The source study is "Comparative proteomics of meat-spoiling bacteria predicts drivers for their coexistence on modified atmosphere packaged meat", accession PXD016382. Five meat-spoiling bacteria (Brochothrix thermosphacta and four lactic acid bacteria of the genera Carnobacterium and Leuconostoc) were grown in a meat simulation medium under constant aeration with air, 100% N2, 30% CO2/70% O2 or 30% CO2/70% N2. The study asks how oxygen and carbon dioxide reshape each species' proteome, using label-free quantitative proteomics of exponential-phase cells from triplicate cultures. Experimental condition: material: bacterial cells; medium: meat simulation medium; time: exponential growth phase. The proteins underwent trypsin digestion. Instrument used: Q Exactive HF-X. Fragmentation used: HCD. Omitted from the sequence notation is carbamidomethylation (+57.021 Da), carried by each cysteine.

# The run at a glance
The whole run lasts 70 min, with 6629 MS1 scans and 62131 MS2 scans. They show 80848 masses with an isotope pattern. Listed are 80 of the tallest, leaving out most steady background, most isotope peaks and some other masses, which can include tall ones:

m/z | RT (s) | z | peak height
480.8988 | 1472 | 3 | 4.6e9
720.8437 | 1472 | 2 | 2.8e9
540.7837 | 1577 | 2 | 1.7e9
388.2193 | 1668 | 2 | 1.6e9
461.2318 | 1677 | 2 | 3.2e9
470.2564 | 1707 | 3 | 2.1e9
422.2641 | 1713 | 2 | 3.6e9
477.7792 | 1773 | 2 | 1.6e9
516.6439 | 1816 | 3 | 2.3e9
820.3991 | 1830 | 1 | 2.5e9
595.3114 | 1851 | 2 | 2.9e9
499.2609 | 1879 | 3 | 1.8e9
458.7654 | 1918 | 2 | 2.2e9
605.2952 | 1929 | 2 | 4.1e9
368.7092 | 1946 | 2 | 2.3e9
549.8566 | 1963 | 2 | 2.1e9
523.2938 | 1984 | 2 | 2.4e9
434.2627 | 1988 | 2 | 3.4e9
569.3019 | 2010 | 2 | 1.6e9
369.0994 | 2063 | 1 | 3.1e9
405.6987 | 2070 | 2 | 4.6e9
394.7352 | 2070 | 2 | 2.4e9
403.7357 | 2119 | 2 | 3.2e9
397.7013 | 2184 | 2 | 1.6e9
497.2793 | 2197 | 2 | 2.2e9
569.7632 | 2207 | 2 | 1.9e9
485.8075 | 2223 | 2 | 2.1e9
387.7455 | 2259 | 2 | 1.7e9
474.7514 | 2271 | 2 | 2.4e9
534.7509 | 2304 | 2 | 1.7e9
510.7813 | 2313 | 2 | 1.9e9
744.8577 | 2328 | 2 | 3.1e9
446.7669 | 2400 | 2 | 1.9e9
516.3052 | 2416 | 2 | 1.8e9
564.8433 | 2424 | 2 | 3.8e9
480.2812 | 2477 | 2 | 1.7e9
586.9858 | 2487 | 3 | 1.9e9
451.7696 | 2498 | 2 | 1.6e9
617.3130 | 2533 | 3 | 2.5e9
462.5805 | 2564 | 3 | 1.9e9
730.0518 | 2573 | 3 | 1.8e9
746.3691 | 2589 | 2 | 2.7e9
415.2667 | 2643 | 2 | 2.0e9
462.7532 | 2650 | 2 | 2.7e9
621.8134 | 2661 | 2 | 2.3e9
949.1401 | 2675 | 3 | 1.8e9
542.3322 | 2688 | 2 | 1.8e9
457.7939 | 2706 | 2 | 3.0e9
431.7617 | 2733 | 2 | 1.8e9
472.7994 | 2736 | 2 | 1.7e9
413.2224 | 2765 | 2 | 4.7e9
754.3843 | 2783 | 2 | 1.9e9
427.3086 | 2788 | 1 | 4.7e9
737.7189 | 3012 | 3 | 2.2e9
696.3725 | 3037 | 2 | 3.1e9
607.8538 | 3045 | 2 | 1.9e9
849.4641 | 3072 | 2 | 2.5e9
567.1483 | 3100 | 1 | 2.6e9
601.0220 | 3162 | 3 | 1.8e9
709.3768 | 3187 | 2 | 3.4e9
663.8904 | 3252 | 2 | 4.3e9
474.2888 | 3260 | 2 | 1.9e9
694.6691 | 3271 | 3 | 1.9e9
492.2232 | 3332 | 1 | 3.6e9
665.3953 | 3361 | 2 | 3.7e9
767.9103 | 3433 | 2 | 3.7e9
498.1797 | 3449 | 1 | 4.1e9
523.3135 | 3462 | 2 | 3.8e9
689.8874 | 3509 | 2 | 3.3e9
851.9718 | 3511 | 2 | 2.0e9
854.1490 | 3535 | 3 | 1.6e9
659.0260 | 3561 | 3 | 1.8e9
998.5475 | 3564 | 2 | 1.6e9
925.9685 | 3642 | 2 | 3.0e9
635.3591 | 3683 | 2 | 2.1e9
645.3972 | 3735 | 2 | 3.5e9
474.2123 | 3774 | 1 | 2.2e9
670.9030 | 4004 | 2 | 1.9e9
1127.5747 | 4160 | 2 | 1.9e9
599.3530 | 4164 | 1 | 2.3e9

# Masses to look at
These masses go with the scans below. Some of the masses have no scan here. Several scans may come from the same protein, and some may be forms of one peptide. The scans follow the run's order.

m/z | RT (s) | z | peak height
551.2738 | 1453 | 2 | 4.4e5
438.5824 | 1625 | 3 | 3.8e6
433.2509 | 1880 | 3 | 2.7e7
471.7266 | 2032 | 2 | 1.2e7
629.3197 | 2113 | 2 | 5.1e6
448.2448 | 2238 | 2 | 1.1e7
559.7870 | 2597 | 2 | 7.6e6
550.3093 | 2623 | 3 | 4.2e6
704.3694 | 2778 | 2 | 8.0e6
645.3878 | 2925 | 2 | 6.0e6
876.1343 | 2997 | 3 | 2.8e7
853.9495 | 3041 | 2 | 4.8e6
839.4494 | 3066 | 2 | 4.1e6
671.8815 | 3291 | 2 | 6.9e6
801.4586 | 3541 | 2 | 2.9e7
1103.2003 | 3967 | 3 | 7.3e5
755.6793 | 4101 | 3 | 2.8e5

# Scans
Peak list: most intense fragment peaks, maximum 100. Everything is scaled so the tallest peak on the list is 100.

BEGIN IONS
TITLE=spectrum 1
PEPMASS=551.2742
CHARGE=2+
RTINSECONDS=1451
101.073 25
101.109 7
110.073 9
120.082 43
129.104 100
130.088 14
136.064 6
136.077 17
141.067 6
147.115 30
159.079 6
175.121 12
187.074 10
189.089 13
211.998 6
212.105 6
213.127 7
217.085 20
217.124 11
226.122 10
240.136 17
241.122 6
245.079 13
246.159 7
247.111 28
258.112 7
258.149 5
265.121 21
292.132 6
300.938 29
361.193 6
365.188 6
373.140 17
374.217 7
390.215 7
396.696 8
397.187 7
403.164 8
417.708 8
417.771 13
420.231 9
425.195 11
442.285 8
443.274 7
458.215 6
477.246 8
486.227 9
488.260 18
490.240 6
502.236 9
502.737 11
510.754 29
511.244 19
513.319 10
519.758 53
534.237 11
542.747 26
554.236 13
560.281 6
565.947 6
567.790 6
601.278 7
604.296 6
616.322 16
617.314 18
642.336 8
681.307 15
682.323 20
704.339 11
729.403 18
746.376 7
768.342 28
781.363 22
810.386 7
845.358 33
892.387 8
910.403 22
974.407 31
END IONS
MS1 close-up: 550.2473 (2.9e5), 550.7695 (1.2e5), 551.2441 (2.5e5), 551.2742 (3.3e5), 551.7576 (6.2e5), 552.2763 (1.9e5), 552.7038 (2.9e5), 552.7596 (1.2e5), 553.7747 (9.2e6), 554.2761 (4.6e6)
Annotation: no assignments
ID: no peptide assigned

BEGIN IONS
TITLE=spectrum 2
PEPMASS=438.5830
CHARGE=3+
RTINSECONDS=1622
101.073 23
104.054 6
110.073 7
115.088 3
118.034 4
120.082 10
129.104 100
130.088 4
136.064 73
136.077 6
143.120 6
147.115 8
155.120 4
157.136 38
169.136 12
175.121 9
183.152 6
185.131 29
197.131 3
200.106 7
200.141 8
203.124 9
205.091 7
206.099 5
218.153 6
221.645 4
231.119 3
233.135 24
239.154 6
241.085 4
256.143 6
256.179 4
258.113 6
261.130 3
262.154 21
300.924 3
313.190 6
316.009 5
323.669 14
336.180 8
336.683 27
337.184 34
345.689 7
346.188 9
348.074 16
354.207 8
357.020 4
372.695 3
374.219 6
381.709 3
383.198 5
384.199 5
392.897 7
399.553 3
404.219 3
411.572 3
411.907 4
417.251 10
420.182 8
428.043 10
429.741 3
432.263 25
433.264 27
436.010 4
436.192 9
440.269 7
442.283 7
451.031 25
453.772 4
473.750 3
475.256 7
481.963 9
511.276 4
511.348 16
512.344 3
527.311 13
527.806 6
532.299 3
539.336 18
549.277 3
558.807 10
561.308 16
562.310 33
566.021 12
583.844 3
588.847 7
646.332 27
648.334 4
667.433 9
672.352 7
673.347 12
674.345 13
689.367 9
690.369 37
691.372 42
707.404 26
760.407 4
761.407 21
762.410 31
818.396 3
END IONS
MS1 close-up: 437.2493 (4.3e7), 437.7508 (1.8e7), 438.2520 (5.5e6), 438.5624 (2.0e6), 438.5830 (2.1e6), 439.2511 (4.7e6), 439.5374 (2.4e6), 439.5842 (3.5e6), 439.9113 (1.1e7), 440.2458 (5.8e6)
Annotation:
101.073	Q immonium
104.054	M immonium
110.073	H immonium
120.082	F immonium
175.121	y1
197.131	b2-CH4SO
233.135	a2
256.143	y4^2+
261.130	b2
345.689	y6-NH3^2+
354.207	y6^2+
374.219	y3
417.251	precursor-CH4SO^3+
453.772	y8^2+
511.276	y4
527.311	y9^2+
561.308	b10-H2O^2+
583.844	y10^2+
690.369	y6-NH3
707.404	y6
ID: M[+15.9949]IFAKPVHAQR (0.99)
Apparently also in the isolation window: VRPSVKPICEK, charge 3, m/z 438.26; its peaks: y1 147.115, b2 256.179, y3 436.192, b4 440.269, b5 539.336, y4 549.277, y5 646.332, b6 667.433

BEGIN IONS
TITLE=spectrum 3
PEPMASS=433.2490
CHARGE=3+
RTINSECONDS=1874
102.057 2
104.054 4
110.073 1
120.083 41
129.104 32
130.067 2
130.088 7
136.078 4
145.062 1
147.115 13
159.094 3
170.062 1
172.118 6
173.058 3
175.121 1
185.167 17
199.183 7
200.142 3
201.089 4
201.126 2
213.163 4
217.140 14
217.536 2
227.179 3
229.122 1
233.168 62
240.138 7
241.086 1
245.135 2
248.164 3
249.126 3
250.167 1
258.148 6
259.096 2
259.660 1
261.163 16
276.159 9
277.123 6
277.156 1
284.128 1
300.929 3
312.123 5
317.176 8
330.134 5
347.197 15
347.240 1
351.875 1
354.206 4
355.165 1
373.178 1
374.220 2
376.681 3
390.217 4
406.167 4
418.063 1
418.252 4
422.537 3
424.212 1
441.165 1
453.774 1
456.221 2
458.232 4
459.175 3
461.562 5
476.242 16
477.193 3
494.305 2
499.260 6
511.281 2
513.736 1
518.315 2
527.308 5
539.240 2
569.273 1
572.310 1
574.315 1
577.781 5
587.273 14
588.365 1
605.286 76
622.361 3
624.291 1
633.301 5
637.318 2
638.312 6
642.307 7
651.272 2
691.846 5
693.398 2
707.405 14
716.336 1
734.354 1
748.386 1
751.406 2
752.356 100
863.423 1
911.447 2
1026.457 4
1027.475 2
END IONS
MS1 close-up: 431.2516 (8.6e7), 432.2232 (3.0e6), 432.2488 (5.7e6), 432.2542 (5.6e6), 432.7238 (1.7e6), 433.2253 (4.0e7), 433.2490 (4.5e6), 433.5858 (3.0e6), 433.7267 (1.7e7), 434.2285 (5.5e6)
Compared with scan 2, the neutral mass is about 16.00 Da lighter. Recurring here: that scan's y1, y3, y4, y6, y6^2+, y8^2+ and y9^2+. Shifted by that mass: scan 2's b2 to 245.135.
Annotation:
104.054	M immonium
110.073	H immonium
120.083	F immonium
175.121	y1
217.140	a2
245.135	b2
351.875	y9^3+
354.206	y6^2+
374.220	y3
418.252	y7^2+
453.774	y8^2+
511.281	y4
527.308	y9^2+
574.315	b5-NH3
707.405	y6
ID: MIFAKPVHAQR (0.90)

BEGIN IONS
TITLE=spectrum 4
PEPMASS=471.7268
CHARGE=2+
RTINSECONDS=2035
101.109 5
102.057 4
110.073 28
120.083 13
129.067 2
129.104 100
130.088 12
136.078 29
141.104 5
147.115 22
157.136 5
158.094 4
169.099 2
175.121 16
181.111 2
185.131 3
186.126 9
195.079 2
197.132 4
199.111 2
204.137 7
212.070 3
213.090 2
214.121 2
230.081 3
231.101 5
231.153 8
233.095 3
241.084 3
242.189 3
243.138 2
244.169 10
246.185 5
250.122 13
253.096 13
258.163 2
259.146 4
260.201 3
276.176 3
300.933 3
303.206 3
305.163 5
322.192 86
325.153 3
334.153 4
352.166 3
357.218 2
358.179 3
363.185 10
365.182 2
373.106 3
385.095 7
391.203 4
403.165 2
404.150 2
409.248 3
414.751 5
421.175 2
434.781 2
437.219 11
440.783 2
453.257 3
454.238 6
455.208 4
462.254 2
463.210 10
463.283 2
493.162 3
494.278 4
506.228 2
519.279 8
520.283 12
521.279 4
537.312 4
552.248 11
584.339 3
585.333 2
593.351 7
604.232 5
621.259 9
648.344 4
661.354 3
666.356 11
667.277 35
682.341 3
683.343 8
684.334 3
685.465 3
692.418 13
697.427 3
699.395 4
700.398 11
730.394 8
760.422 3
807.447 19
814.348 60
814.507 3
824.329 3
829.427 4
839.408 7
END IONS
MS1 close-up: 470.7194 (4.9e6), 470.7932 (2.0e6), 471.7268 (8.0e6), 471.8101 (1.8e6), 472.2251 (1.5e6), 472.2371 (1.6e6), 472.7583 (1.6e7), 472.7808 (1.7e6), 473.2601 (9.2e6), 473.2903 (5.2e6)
Annotation:
101.109	a1
120.083	F immonium
158.094	y1-NH3
175.121	y1
258.163	b2-H2O
259.146	b2-NH3
276.176	b2
305.163	y2-NH3
322.192	y2
391.203	b3
437.219	y3
463.210	precursor-NH3^2+
493.162	internal FDDD
506.228	b4
552.248	y4
604.232	b5-NH3
621.259	b5
667.277	y5
814.348	y6
ID: KFDDDFR (0.99)
Apparently also in the isolation window: EEYGVGMR, charge 2, m/z 470.72; its peaks: y3 363.185, y4 462.254, y5 519.279, y6 682.341

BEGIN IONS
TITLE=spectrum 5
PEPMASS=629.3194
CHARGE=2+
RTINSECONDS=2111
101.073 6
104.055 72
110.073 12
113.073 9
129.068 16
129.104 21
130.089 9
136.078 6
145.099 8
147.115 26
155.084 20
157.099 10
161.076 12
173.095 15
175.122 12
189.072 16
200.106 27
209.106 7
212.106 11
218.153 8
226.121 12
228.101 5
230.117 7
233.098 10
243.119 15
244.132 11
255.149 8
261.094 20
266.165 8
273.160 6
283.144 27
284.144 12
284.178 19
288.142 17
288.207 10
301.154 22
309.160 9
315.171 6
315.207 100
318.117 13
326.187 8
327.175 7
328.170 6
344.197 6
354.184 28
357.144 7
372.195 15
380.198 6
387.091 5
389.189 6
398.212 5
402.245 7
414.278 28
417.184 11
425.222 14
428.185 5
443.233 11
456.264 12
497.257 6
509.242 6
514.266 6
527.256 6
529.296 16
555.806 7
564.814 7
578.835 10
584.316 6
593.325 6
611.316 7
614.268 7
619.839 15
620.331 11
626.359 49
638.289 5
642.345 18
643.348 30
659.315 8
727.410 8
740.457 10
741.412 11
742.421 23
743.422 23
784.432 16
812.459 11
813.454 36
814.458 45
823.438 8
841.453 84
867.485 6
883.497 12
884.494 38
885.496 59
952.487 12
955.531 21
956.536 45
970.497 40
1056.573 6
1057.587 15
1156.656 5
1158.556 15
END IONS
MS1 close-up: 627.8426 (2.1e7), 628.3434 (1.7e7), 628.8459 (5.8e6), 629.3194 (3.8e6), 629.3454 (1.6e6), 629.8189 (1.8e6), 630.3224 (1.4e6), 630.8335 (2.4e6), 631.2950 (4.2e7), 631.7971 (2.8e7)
Annotation:
104.055	M immonium
129.104	a2
130.089	y1-NH3
147.115	y1
157.099	b2
218.153	y2
288.142	b3
315.207	y3
318.117	internal GME
389.189	a4
414.278	y4
417.184	b4
614.268	b7-H2O
626.359	y6
727.410	y7
784.432	y8
823.438	y9-H2O
841.453	y9
952.487	y10-H2O
970.497	y10
1158.556	y12
ID: VGMEGGTPDVPAK (0.99)
Apparently also in the isolation window: AGATAAAVWTAHK, charge 2, m/z 627.84; its peaks: b2 129.068, b3 200.106, y2 284.178, b4 301.154, b5 372.195, b6 443.233, y4 456.264, b7 514.266, y5 642.345, y6 741.412, y8 883.497

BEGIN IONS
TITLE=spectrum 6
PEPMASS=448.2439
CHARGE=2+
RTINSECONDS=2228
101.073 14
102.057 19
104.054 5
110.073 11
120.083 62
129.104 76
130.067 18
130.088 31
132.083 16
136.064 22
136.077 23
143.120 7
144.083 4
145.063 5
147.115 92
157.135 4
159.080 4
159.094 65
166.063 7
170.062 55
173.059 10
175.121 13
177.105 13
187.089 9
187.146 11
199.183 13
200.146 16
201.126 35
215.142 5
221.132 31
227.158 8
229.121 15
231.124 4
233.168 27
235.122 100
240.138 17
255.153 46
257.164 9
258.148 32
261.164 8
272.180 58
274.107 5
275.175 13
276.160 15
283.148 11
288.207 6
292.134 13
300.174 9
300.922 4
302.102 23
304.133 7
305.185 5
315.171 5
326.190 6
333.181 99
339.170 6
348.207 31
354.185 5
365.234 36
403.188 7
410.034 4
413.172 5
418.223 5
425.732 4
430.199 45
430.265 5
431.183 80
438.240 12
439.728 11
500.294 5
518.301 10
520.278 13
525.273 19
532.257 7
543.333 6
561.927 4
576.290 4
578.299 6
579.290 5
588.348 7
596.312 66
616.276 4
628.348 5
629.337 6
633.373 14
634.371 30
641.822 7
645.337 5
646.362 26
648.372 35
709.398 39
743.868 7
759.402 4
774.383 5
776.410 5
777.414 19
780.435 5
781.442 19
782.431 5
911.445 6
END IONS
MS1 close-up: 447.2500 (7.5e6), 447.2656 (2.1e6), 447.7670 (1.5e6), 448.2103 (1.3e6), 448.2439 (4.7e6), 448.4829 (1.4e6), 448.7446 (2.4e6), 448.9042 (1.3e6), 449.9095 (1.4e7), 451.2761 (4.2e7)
Annotation:
101.073	Q immonium
129.104	y1-H2O
130.088	y1-NH3
136.077	Y immonium
147.115	y1
159.094	W immonium
257.164	y2-H2O
258.148	y2-NH3
272.180	a2
275.175	y2
300.174	b2
438.240	y3
439.728	precursor-NH3^2+
525.273	y4
578.299	y5-H2O
579.290	y5-NH3
596.312	y5
709.398	y6
ID: WLASYQK (0.99)

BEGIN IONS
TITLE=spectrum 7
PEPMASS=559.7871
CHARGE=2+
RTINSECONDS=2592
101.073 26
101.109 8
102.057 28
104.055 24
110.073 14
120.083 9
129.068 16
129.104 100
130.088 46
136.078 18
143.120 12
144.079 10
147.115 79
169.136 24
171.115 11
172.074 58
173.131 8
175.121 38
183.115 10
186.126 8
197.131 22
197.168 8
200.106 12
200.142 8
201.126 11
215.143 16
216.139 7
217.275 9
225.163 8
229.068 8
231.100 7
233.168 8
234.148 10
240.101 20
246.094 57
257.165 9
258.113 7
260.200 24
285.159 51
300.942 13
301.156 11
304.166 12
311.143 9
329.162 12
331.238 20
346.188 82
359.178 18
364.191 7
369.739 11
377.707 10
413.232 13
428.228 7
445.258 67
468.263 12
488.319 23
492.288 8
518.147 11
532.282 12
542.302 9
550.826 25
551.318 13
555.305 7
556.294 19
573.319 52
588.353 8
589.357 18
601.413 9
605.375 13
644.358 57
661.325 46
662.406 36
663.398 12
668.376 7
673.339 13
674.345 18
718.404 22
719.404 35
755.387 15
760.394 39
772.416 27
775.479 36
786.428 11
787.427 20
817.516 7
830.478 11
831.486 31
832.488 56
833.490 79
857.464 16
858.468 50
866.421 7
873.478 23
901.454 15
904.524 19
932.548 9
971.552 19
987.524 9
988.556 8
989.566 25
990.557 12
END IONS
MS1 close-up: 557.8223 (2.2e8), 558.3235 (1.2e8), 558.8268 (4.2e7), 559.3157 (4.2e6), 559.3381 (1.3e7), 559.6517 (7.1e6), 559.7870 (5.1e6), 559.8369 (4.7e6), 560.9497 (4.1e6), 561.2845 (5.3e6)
Annotation:
102.057	E immonium
104.055	M immonium
175.121	y1
229.068	b2-NH3
246.094	b2
304.166	y2
359.178	b3
532.282	y4
661.325	y5
760.394	y6
873.478	y7
987.524	y8
ID: MNLVEVEER (0.90)
Apparently also in the isolation window: KSLYLGIEQAQVGNR, charge 3, m/z 559.32; its peaks: b2 216.139, y3 346.188, y4 445.258, b4 492.288, y5 573.319, b5 605.375, y6 644.358, y7 772.416, b7 775.479, b8 904.524

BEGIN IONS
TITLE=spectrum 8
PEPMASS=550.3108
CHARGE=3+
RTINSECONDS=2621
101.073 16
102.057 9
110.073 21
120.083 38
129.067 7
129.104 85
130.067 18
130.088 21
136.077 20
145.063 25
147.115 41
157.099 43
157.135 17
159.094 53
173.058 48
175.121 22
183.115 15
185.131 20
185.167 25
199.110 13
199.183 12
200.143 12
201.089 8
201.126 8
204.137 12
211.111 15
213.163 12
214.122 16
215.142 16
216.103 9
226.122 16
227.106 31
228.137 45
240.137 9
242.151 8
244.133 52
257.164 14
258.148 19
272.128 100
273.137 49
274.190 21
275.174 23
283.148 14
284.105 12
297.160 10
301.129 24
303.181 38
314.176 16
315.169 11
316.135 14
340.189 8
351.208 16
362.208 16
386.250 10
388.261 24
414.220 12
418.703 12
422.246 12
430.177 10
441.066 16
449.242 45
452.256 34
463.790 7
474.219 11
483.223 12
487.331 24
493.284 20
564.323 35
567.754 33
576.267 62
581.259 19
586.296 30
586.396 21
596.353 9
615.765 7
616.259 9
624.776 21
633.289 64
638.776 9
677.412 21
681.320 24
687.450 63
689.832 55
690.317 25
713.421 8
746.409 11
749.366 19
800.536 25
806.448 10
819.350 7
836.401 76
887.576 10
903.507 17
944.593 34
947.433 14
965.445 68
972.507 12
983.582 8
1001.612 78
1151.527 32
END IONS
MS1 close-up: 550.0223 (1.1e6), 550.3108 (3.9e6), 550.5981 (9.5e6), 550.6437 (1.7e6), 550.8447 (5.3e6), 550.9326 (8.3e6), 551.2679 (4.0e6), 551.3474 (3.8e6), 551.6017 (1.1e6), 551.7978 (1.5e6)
Annotation:
102.057	E immonium
120.083	F immonium
129.104	y1-H2O
130.088	y1-NH3
147.115	y1
204.137	y2
351.208	y3
422.246	y4
452.256	y9^2+
493.284	y5
564.323	y6
677.412	y7
746.409	b7
806.448	y8
903.507	y9
972.507	b9
ID: IKTNSTTPEIAAAFGK (0.90)
Apparently also in the isolation window: DGVLNWESYHSSQK, charge 3, m/z 550.60; its peaks: b2 173.058, b3 272.128, y2 275.174, y3 362.208, y4 449.242, y6 749.366, y7 836.401, y8 965.445, y9 1151.527

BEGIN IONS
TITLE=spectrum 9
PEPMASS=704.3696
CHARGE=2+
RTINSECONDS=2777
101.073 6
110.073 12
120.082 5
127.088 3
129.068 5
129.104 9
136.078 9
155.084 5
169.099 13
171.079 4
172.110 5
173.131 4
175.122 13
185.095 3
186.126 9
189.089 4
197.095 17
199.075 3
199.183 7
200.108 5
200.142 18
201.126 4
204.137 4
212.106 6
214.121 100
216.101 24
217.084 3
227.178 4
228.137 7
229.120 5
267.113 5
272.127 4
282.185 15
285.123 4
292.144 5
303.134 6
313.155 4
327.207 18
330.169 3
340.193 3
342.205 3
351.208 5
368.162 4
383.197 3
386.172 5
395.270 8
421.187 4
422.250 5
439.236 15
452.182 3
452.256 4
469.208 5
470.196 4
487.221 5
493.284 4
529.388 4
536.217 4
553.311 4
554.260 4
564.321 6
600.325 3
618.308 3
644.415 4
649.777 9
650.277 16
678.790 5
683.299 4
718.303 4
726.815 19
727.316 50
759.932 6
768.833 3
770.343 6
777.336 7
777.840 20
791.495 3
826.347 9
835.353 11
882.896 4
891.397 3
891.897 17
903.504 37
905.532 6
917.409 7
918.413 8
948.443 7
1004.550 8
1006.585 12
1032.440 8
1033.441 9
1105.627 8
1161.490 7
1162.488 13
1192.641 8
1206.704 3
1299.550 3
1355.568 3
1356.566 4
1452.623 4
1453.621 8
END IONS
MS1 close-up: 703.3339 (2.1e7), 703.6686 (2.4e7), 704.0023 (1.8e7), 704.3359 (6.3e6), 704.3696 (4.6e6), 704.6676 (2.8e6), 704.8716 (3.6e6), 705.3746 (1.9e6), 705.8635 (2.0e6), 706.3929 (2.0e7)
Relative to scan 8, this peptide measures about 241.19 Da lighter. Shared peaks include scan 8's y2, y3, y4, y5, y6, y9 and y9^2+.
Annotation:
120.082	F immonium
129.104	y1-H2O
186.126	y2-H2O
199.075	b2-NH3
204.137	y2
216.101	b2
285.123	b3-H2O
303.134	b3
351.208	y3
386.172	b4-H2O
422.250	y4
452.256	y9^2+
487.221	b5-H2O
493.284	y5
553.311	y11^2+
564.321	y6
903.504	y9
1004.550	y10
1192.641	y12
ID: TNSTTPEIAAAFGK (0.99)
Apparently also in the isolation window: VNILDTPGHEDFSEDTYR, charge 3, m/z 703.33; its peaks: y1 175.122, b2 214.121, b3 327.207, y3 439.236, y6 770.343, y7 917.409, y8 1032.440, y9 1161.490, y11 1355.568, y12 1452.623

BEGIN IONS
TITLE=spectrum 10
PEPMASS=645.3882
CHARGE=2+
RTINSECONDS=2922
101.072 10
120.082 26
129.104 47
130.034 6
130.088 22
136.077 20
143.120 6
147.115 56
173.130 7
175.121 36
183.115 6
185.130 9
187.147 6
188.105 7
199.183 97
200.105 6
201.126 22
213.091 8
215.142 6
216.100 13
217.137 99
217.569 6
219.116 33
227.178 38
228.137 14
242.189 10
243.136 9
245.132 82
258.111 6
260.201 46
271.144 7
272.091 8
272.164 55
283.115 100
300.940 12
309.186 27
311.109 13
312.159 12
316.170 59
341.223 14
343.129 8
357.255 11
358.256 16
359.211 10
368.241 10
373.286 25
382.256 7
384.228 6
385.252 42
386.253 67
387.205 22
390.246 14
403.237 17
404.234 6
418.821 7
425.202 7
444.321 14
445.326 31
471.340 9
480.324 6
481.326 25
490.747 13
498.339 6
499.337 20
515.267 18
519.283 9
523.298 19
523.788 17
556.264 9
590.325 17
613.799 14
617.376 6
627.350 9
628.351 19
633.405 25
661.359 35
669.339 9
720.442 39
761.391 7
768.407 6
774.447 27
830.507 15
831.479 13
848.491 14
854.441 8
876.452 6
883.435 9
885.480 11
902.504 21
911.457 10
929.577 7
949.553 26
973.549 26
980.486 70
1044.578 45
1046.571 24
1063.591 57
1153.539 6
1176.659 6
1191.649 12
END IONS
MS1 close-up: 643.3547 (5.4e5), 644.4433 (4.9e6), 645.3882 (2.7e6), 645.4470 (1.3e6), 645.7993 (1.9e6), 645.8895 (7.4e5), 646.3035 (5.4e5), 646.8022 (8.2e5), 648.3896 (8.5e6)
Annotation:
101.072	Q immonium
129.104	y1-H2O
130.088	y1-NH3
136.077	Y immonium
147.115	y1
199.183	a2
227.178	b2
242.189	y2-H2O
260.201	y2
341.223	b3
373.286	y3
390.246	internal YLL
523.298	y9-H2O^2+
523.788	y9-NH3^2+
633.405	y5
720.442	y6
831.479	y7-NH3
949.553	y8
1046.571	y9-NH3
1063.591	y9
ID: LLNTQSPYLLK (0.99)

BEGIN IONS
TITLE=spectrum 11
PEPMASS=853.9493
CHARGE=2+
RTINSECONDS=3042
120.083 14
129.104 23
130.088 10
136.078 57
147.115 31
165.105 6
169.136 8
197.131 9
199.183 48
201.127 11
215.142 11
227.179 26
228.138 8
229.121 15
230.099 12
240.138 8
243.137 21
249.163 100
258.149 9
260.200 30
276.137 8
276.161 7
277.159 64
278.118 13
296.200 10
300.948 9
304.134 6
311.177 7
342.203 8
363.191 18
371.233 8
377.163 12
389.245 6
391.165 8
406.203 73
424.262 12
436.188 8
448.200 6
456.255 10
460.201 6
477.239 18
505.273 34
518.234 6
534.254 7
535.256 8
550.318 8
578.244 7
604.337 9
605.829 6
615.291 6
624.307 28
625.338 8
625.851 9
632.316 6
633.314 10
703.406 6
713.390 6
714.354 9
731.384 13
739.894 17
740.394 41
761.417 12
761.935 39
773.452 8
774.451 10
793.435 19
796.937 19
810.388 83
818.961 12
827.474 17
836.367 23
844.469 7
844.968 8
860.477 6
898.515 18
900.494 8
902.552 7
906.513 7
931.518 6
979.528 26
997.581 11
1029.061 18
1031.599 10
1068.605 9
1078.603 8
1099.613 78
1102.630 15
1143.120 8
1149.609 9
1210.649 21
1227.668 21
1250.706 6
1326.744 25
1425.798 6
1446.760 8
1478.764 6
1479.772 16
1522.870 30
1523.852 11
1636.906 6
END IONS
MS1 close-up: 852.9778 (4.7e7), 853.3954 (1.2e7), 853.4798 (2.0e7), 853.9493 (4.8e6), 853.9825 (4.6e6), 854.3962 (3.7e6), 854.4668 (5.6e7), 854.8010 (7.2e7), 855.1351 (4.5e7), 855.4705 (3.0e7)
Annotation:
120.083	F immonium
129.104	y1-H2O
130.088	y1-NH3
147.115	y1
258.149	y2-NH3
276.137	b2
371.233	y3-NH3
391.165	b3
713.390	y7-NH3
827.474	y8
898.515	y9
997.581	y10
ID: FQDTFAVAPAEAAIQK (0.90)
Apparently also in the isolation window: YIEVVGTYNPVVQPAAVKVEEEK, charge 3, m/z 854.47; its peaks: y2 276.161, b2 277.159, b3 406.203, b4 505.273, y5 633.314, y6 761.417, y8 931.518, y10 1099.613, y11 1227.668, y12 1326.744, y14 1522.870, y15 1636.906

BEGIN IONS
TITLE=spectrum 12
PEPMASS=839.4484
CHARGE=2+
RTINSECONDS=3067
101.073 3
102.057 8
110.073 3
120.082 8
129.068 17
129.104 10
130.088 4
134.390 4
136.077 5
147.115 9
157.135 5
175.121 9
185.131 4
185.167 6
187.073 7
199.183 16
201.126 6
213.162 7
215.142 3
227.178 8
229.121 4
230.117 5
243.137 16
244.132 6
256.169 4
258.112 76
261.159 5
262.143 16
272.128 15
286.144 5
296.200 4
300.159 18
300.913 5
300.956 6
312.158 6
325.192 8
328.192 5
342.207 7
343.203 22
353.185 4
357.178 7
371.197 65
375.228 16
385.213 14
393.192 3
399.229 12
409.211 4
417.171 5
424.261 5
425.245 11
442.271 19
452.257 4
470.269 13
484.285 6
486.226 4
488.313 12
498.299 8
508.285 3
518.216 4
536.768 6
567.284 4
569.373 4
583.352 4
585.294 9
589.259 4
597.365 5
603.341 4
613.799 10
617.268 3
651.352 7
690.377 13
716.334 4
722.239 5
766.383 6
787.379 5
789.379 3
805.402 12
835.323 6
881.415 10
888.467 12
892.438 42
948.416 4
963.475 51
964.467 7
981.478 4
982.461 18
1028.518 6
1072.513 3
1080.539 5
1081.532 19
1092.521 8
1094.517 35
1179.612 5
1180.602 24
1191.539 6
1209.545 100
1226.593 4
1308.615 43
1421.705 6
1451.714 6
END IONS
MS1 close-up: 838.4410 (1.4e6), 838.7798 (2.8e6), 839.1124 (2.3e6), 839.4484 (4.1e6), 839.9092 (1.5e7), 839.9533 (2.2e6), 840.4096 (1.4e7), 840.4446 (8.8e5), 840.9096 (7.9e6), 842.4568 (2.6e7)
Annotation:
129.104	y1-H2O
130.088	y1-NH3
136.077	Y immonium
147.115	y1
199.183	a2
227.178	b2
244.132	y2-NH3
261.159	y2
342.207	b3
399.229	b4
498.299	b5
569.373	a6
597.365	b6
651.352	y5
766.383	y6
881.415	y7
982.461	y8
1081.532	y9
1180.602	y10
1451.714	y13
ID: LLDGVVVTN[+0.9840]DYNLNK (0.90); else LLDGVVVTNDYNLN[+0.9840]K (0.10)
Positional isomers that this scan does not fully resolve.

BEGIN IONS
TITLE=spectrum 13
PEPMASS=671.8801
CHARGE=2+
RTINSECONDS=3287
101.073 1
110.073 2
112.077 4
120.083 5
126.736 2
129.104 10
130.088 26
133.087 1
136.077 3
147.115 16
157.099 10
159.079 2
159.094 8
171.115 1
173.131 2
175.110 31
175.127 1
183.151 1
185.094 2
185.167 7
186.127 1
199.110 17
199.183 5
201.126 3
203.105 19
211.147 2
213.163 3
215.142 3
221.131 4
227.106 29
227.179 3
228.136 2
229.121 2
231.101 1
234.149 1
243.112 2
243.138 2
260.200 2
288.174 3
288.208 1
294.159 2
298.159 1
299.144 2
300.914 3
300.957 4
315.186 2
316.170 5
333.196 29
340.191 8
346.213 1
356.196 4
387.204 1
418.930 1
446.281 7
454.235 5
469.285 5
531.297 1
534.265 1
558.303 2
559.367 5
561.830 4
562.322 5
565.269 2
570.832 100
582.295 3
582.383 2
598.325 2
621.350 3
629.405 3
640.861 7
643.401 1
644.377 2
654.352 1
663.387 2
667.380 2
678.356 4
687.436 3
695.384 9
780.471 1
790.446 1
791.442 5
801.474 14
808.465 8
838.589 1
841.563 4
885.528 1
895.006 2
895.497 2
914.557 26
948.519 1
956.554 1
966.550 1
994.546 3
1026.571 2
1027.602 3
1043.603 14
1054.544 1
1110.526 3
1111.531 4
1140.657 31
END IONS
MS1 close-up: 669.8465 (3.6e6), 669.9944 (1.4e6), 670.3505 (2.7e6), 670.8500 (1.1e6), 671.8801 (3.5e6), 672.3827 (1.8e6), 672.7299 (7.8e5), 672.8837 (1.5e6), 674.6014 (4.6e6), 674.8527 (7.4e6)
Annotation:
101.073	Q immonium
129.104	y1-H2O
130.088	y1-NH3
147.115	y1
159.094	W immonium
171.115	internal TP-CO
175.110	a2
185.094	b2-H2O
199.110	internal TP
199.183	internal LI-CO
203.105	b2
215.142	internal EL-CO
227.106	internal PE
227.179	internal LI
228.136	internal LN
243.112	internal NQ
243.138	internal EL
315.186	y2-H2O
316.170	y2-NH3
333.196	y2
340.191	internal PEL
356.196	internal LNQ
446.281	y3
454.235	internal PELN
469.285	internal LNQL
559.367	y4
561.830	y9-H2O^2+
562.322	y9-NH3^2+
570.832	y9^2+
582.295	internal PELNQ
621.350	y10^2+
695.384	internal PELNQL
801.474	y6
914.557	y7
1026.571	y8-NH3
1043.603	y8
1140.657	y9
ID: TTPELNQLIWK (0.99)

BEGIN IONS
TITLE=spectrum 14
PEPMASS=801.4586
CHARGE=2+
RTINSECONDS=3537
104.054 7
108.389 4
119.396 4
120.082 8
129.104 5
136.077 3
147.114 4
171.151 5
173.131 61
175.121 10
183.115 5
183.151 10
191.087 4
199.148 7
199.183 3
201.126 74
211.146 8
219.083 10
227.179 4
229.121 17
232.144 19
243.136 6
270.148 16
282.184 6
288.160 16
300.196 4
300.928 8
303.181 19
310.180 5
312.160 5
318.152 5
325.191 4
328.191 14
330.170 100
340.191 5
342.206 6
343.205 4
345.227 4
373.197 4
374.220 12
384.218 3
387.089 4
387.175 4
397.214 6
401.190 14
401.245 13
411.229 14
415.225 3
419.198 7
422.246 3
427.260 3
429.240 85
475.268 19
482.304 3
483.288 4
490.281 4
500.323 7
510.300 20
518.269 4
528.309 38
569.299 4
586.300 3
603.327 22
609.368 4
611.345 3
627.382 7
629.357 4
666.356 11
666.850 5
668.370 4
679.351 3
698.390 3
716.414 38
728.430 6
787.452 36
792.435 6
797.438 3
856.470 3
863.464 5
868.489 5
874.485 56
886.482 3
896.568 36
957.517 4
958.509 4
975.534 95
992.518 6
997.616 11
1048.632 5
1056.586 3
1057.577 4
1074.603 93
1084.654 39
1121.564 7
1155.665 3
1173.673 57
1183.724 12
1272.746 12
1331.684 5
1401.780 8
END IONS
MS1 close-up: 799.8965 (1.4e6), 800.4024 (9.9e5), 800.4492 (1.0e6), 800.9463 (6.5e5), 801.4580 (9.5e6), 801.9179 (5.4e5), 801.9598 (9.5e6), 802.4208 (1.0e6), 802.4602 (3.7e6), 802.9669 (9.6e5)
Annotation:
171.151	internal VV-CO
173.131	a2
175.121	y1
183.115	b2-H2O
199.148	internal VV
201.126	b2
229.121	internal EV
232.144	y2
243.136	internal IE
270.148	internal VTS-H2O
282.184	internal VVT-H2O
288.160	internal VTS
300.196	internal VVT
303.181	y3
310.180	internal EVV-H2O
312.160	b3-H2O
325.191	internal LQT-H2O
328.191	internal EVV
330.170	b3
342.206	internal IEV
343.205	internal LQT
374.220	y4
401.245	a4
411.229	b4-H2O
427.260	internal EVVV
429.240	b4
475.268	y5
510.300	b5-H2O
528.309	b5
586.300	y6-NH3
603.327	y6
609.368	b6-H2O
627.382	b6
716.414	y7
728.430	b7
787.452	y8
856.470	y9-H2O
868.489	b9-H2O
874.485	y9
957.517	y10-H2O
958.509	y10-NH3
975.534	y10
1056.586	y11-H2O
1057.577	y11-NH3
1074.603	y11
1155.665	y12-H2O
1173.673	y12
1272.746	y13
1401.780	y14
ID: SIEVVVTSALQTAAGR (0.99)
Apparently also in the isolation window: GDVPLEEALEQFQK, charge 2, m/z 801.91; its peaks: y1 147.114, y3 422.246, y5 679.351, y6 792.435, y8 992.518, y9 1121.564

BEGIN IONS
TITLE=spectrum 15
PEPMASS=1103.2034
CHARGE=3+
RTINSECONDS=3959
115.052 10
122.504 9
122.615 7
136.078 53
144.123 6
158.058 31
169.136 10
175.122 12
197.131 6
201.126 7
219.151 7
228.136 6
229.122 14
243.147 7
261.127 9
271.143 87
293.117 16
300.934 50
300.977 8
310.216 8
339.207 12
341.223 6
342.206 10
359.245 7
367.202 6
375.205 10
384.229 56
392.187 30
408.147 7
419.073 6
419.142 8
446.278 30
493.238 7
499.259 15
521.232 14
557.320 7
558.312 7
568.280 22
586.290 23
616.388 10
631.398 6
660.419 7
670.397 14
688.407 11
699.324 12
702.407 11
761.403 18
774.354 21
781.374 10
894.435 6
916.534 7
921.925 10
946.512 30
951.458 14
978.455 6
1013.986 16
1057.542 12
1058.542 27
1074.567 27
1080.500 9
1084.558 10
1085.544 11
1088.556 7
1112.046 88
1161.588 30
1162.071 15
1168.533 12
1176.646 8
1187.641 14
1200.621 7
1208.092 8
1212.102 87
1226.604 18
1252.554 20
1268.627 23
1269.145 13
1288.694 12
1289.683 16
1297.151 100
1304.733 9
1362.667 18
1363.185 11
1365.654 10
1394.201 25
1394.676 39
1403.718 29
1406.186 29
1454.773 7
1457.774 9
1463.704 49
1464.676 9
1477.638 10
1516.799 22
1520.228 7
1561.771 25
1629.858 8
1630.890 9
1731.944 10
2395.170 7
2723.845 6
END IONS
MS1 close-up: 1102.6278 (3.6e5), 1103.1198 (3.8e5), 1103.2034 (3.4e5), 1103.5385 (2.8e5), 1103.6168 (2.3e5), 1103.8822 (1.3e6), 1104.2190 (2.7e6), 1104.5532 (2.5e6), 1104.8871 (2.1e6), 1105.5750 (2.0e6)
Annotation:
136.078	Y immonium
201.126	a2
229.122	b2
392.187	b3
493.238	a4
521.232	b4
894.435	b7
951.458	y8
1080.500	y9
1252.554	y11
1561.771	y14
ID: LDYEPYIYFEHYLPVLGDESSLEQMEK (0.90)
Apparently also in the isolation window: VFGGLTLLDTLQSQDGISALR, charge 2, m/z 1102.61; its peaks: y1 175.122, y3 359.245, y4 446.278, y6 616.388, b7 688.407, y9 946.512, y10 1074.567, y12 1288.694

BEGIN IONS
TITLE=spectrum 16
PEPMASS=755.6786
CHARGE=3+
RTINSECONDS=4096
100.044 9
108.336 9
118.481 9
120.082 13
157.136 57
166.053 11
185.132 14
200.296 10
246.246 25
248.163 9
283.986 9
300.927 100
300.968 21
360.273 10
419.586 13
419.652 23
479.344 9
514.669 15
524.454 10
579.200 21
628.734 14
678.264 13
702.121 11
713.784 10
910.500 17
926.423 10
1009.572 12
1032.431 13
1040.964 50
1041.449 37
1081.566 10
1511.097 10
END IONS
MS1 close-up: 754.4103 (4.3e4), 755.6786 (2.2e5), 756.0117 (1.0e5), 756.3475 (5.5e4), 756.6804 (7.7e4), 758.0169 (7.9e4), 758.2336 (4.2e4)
Annotation: no assignments
ID: none found

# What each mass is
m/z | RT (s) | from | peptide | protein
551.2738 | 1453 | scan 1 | unknown | -
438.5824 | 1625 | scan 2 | M[+15.9949]IFAKPVHAQR | PIN/TRAM domain-containing protein (A0AAW9KBI3)
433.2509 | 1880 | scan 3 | MIFAKPVHAQR | PIN/TRAM domain-containing protein (A0AAW9KBI3)
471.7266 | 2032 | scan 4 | KFDDDFR | PIN/TRAM domain-containing protein (A0AAW9KBI3)
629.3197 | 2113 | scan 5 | VGMEGGTPDVPAK | ClbS/DfsB family four-helix bundle protein (A0AAW9K2P7)
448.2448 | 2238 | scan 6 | WLASYQK | GntR family transcriptional regulator (A0AAW9JUU5)
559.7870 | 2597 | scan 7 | MNLVEVEER | ClbS/DfsB family four-helix bundle protein (A0AAW9K2P7)
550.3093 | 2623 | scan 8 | IKTNSTTPEIAAAFGK | GntR family transcriptional regulator (A0AAW9JUU5)
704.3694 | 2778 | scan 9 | TNSTTPEIAAAFGK | GntR family transcriptional regulator (A0AAW9JUU5)
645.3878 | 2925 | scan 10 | LLNTQSPYLLK | GntR family transcriptional regulator (A0AAW9JUU5)
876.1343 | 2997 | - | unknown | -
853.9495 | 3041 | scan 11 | FQDTFAVAPAEAAIQK | GntR family transcriptional regulator (A0AAW9JUU5)
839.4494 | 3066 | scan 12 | LLDGVVVTN[+0.9840]DYNLNK (site uncertain) | PIN/TRAM domain-containing protein (A0AAW9KBI3)
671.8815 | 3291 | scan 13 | TTPELNQLIWK | ClbS/DfsB family four-helix bundle protein (A0AAW9K2P7)
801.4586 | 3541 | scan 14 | SIEVVVTSALQTAAGR | PIN/TRAM domain-containing protein (A0AAW9KBI3)
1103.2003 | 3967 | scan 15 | LDYEPYIYFEHYLPVLGDESSLEQMEK | GntR family transcriptional regulator (A0AAW9JUU5)
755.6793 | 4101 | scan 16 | unknown | -

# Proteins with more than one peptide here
- Scans 2, 3, 4, 12 and 14: 4 peptides of PIN/TRAM domain-containing protein (RAK27_12740, A0AAW9KBI3). These scans cover residues 160-166, 260-274 and 339-365 of its 371 residues.
- Scans 5, 7 and 13: 3 peptides of ClbS/DfsB family four-helix bundle protein (RAK27_03565, A0AAW9K2P7). These scans cover residues 66-78, 84-94 and 99-107 of its 169 residues.
- Scans 6, 8, 9, 10, 11 and 15: 6 peptides of GntR family transcriptional regulator (RAK27_10255, A0AAW9JUU5). These scans cover residues 106-121, 132-158, 164-170 and 175-201 of its 234 residues.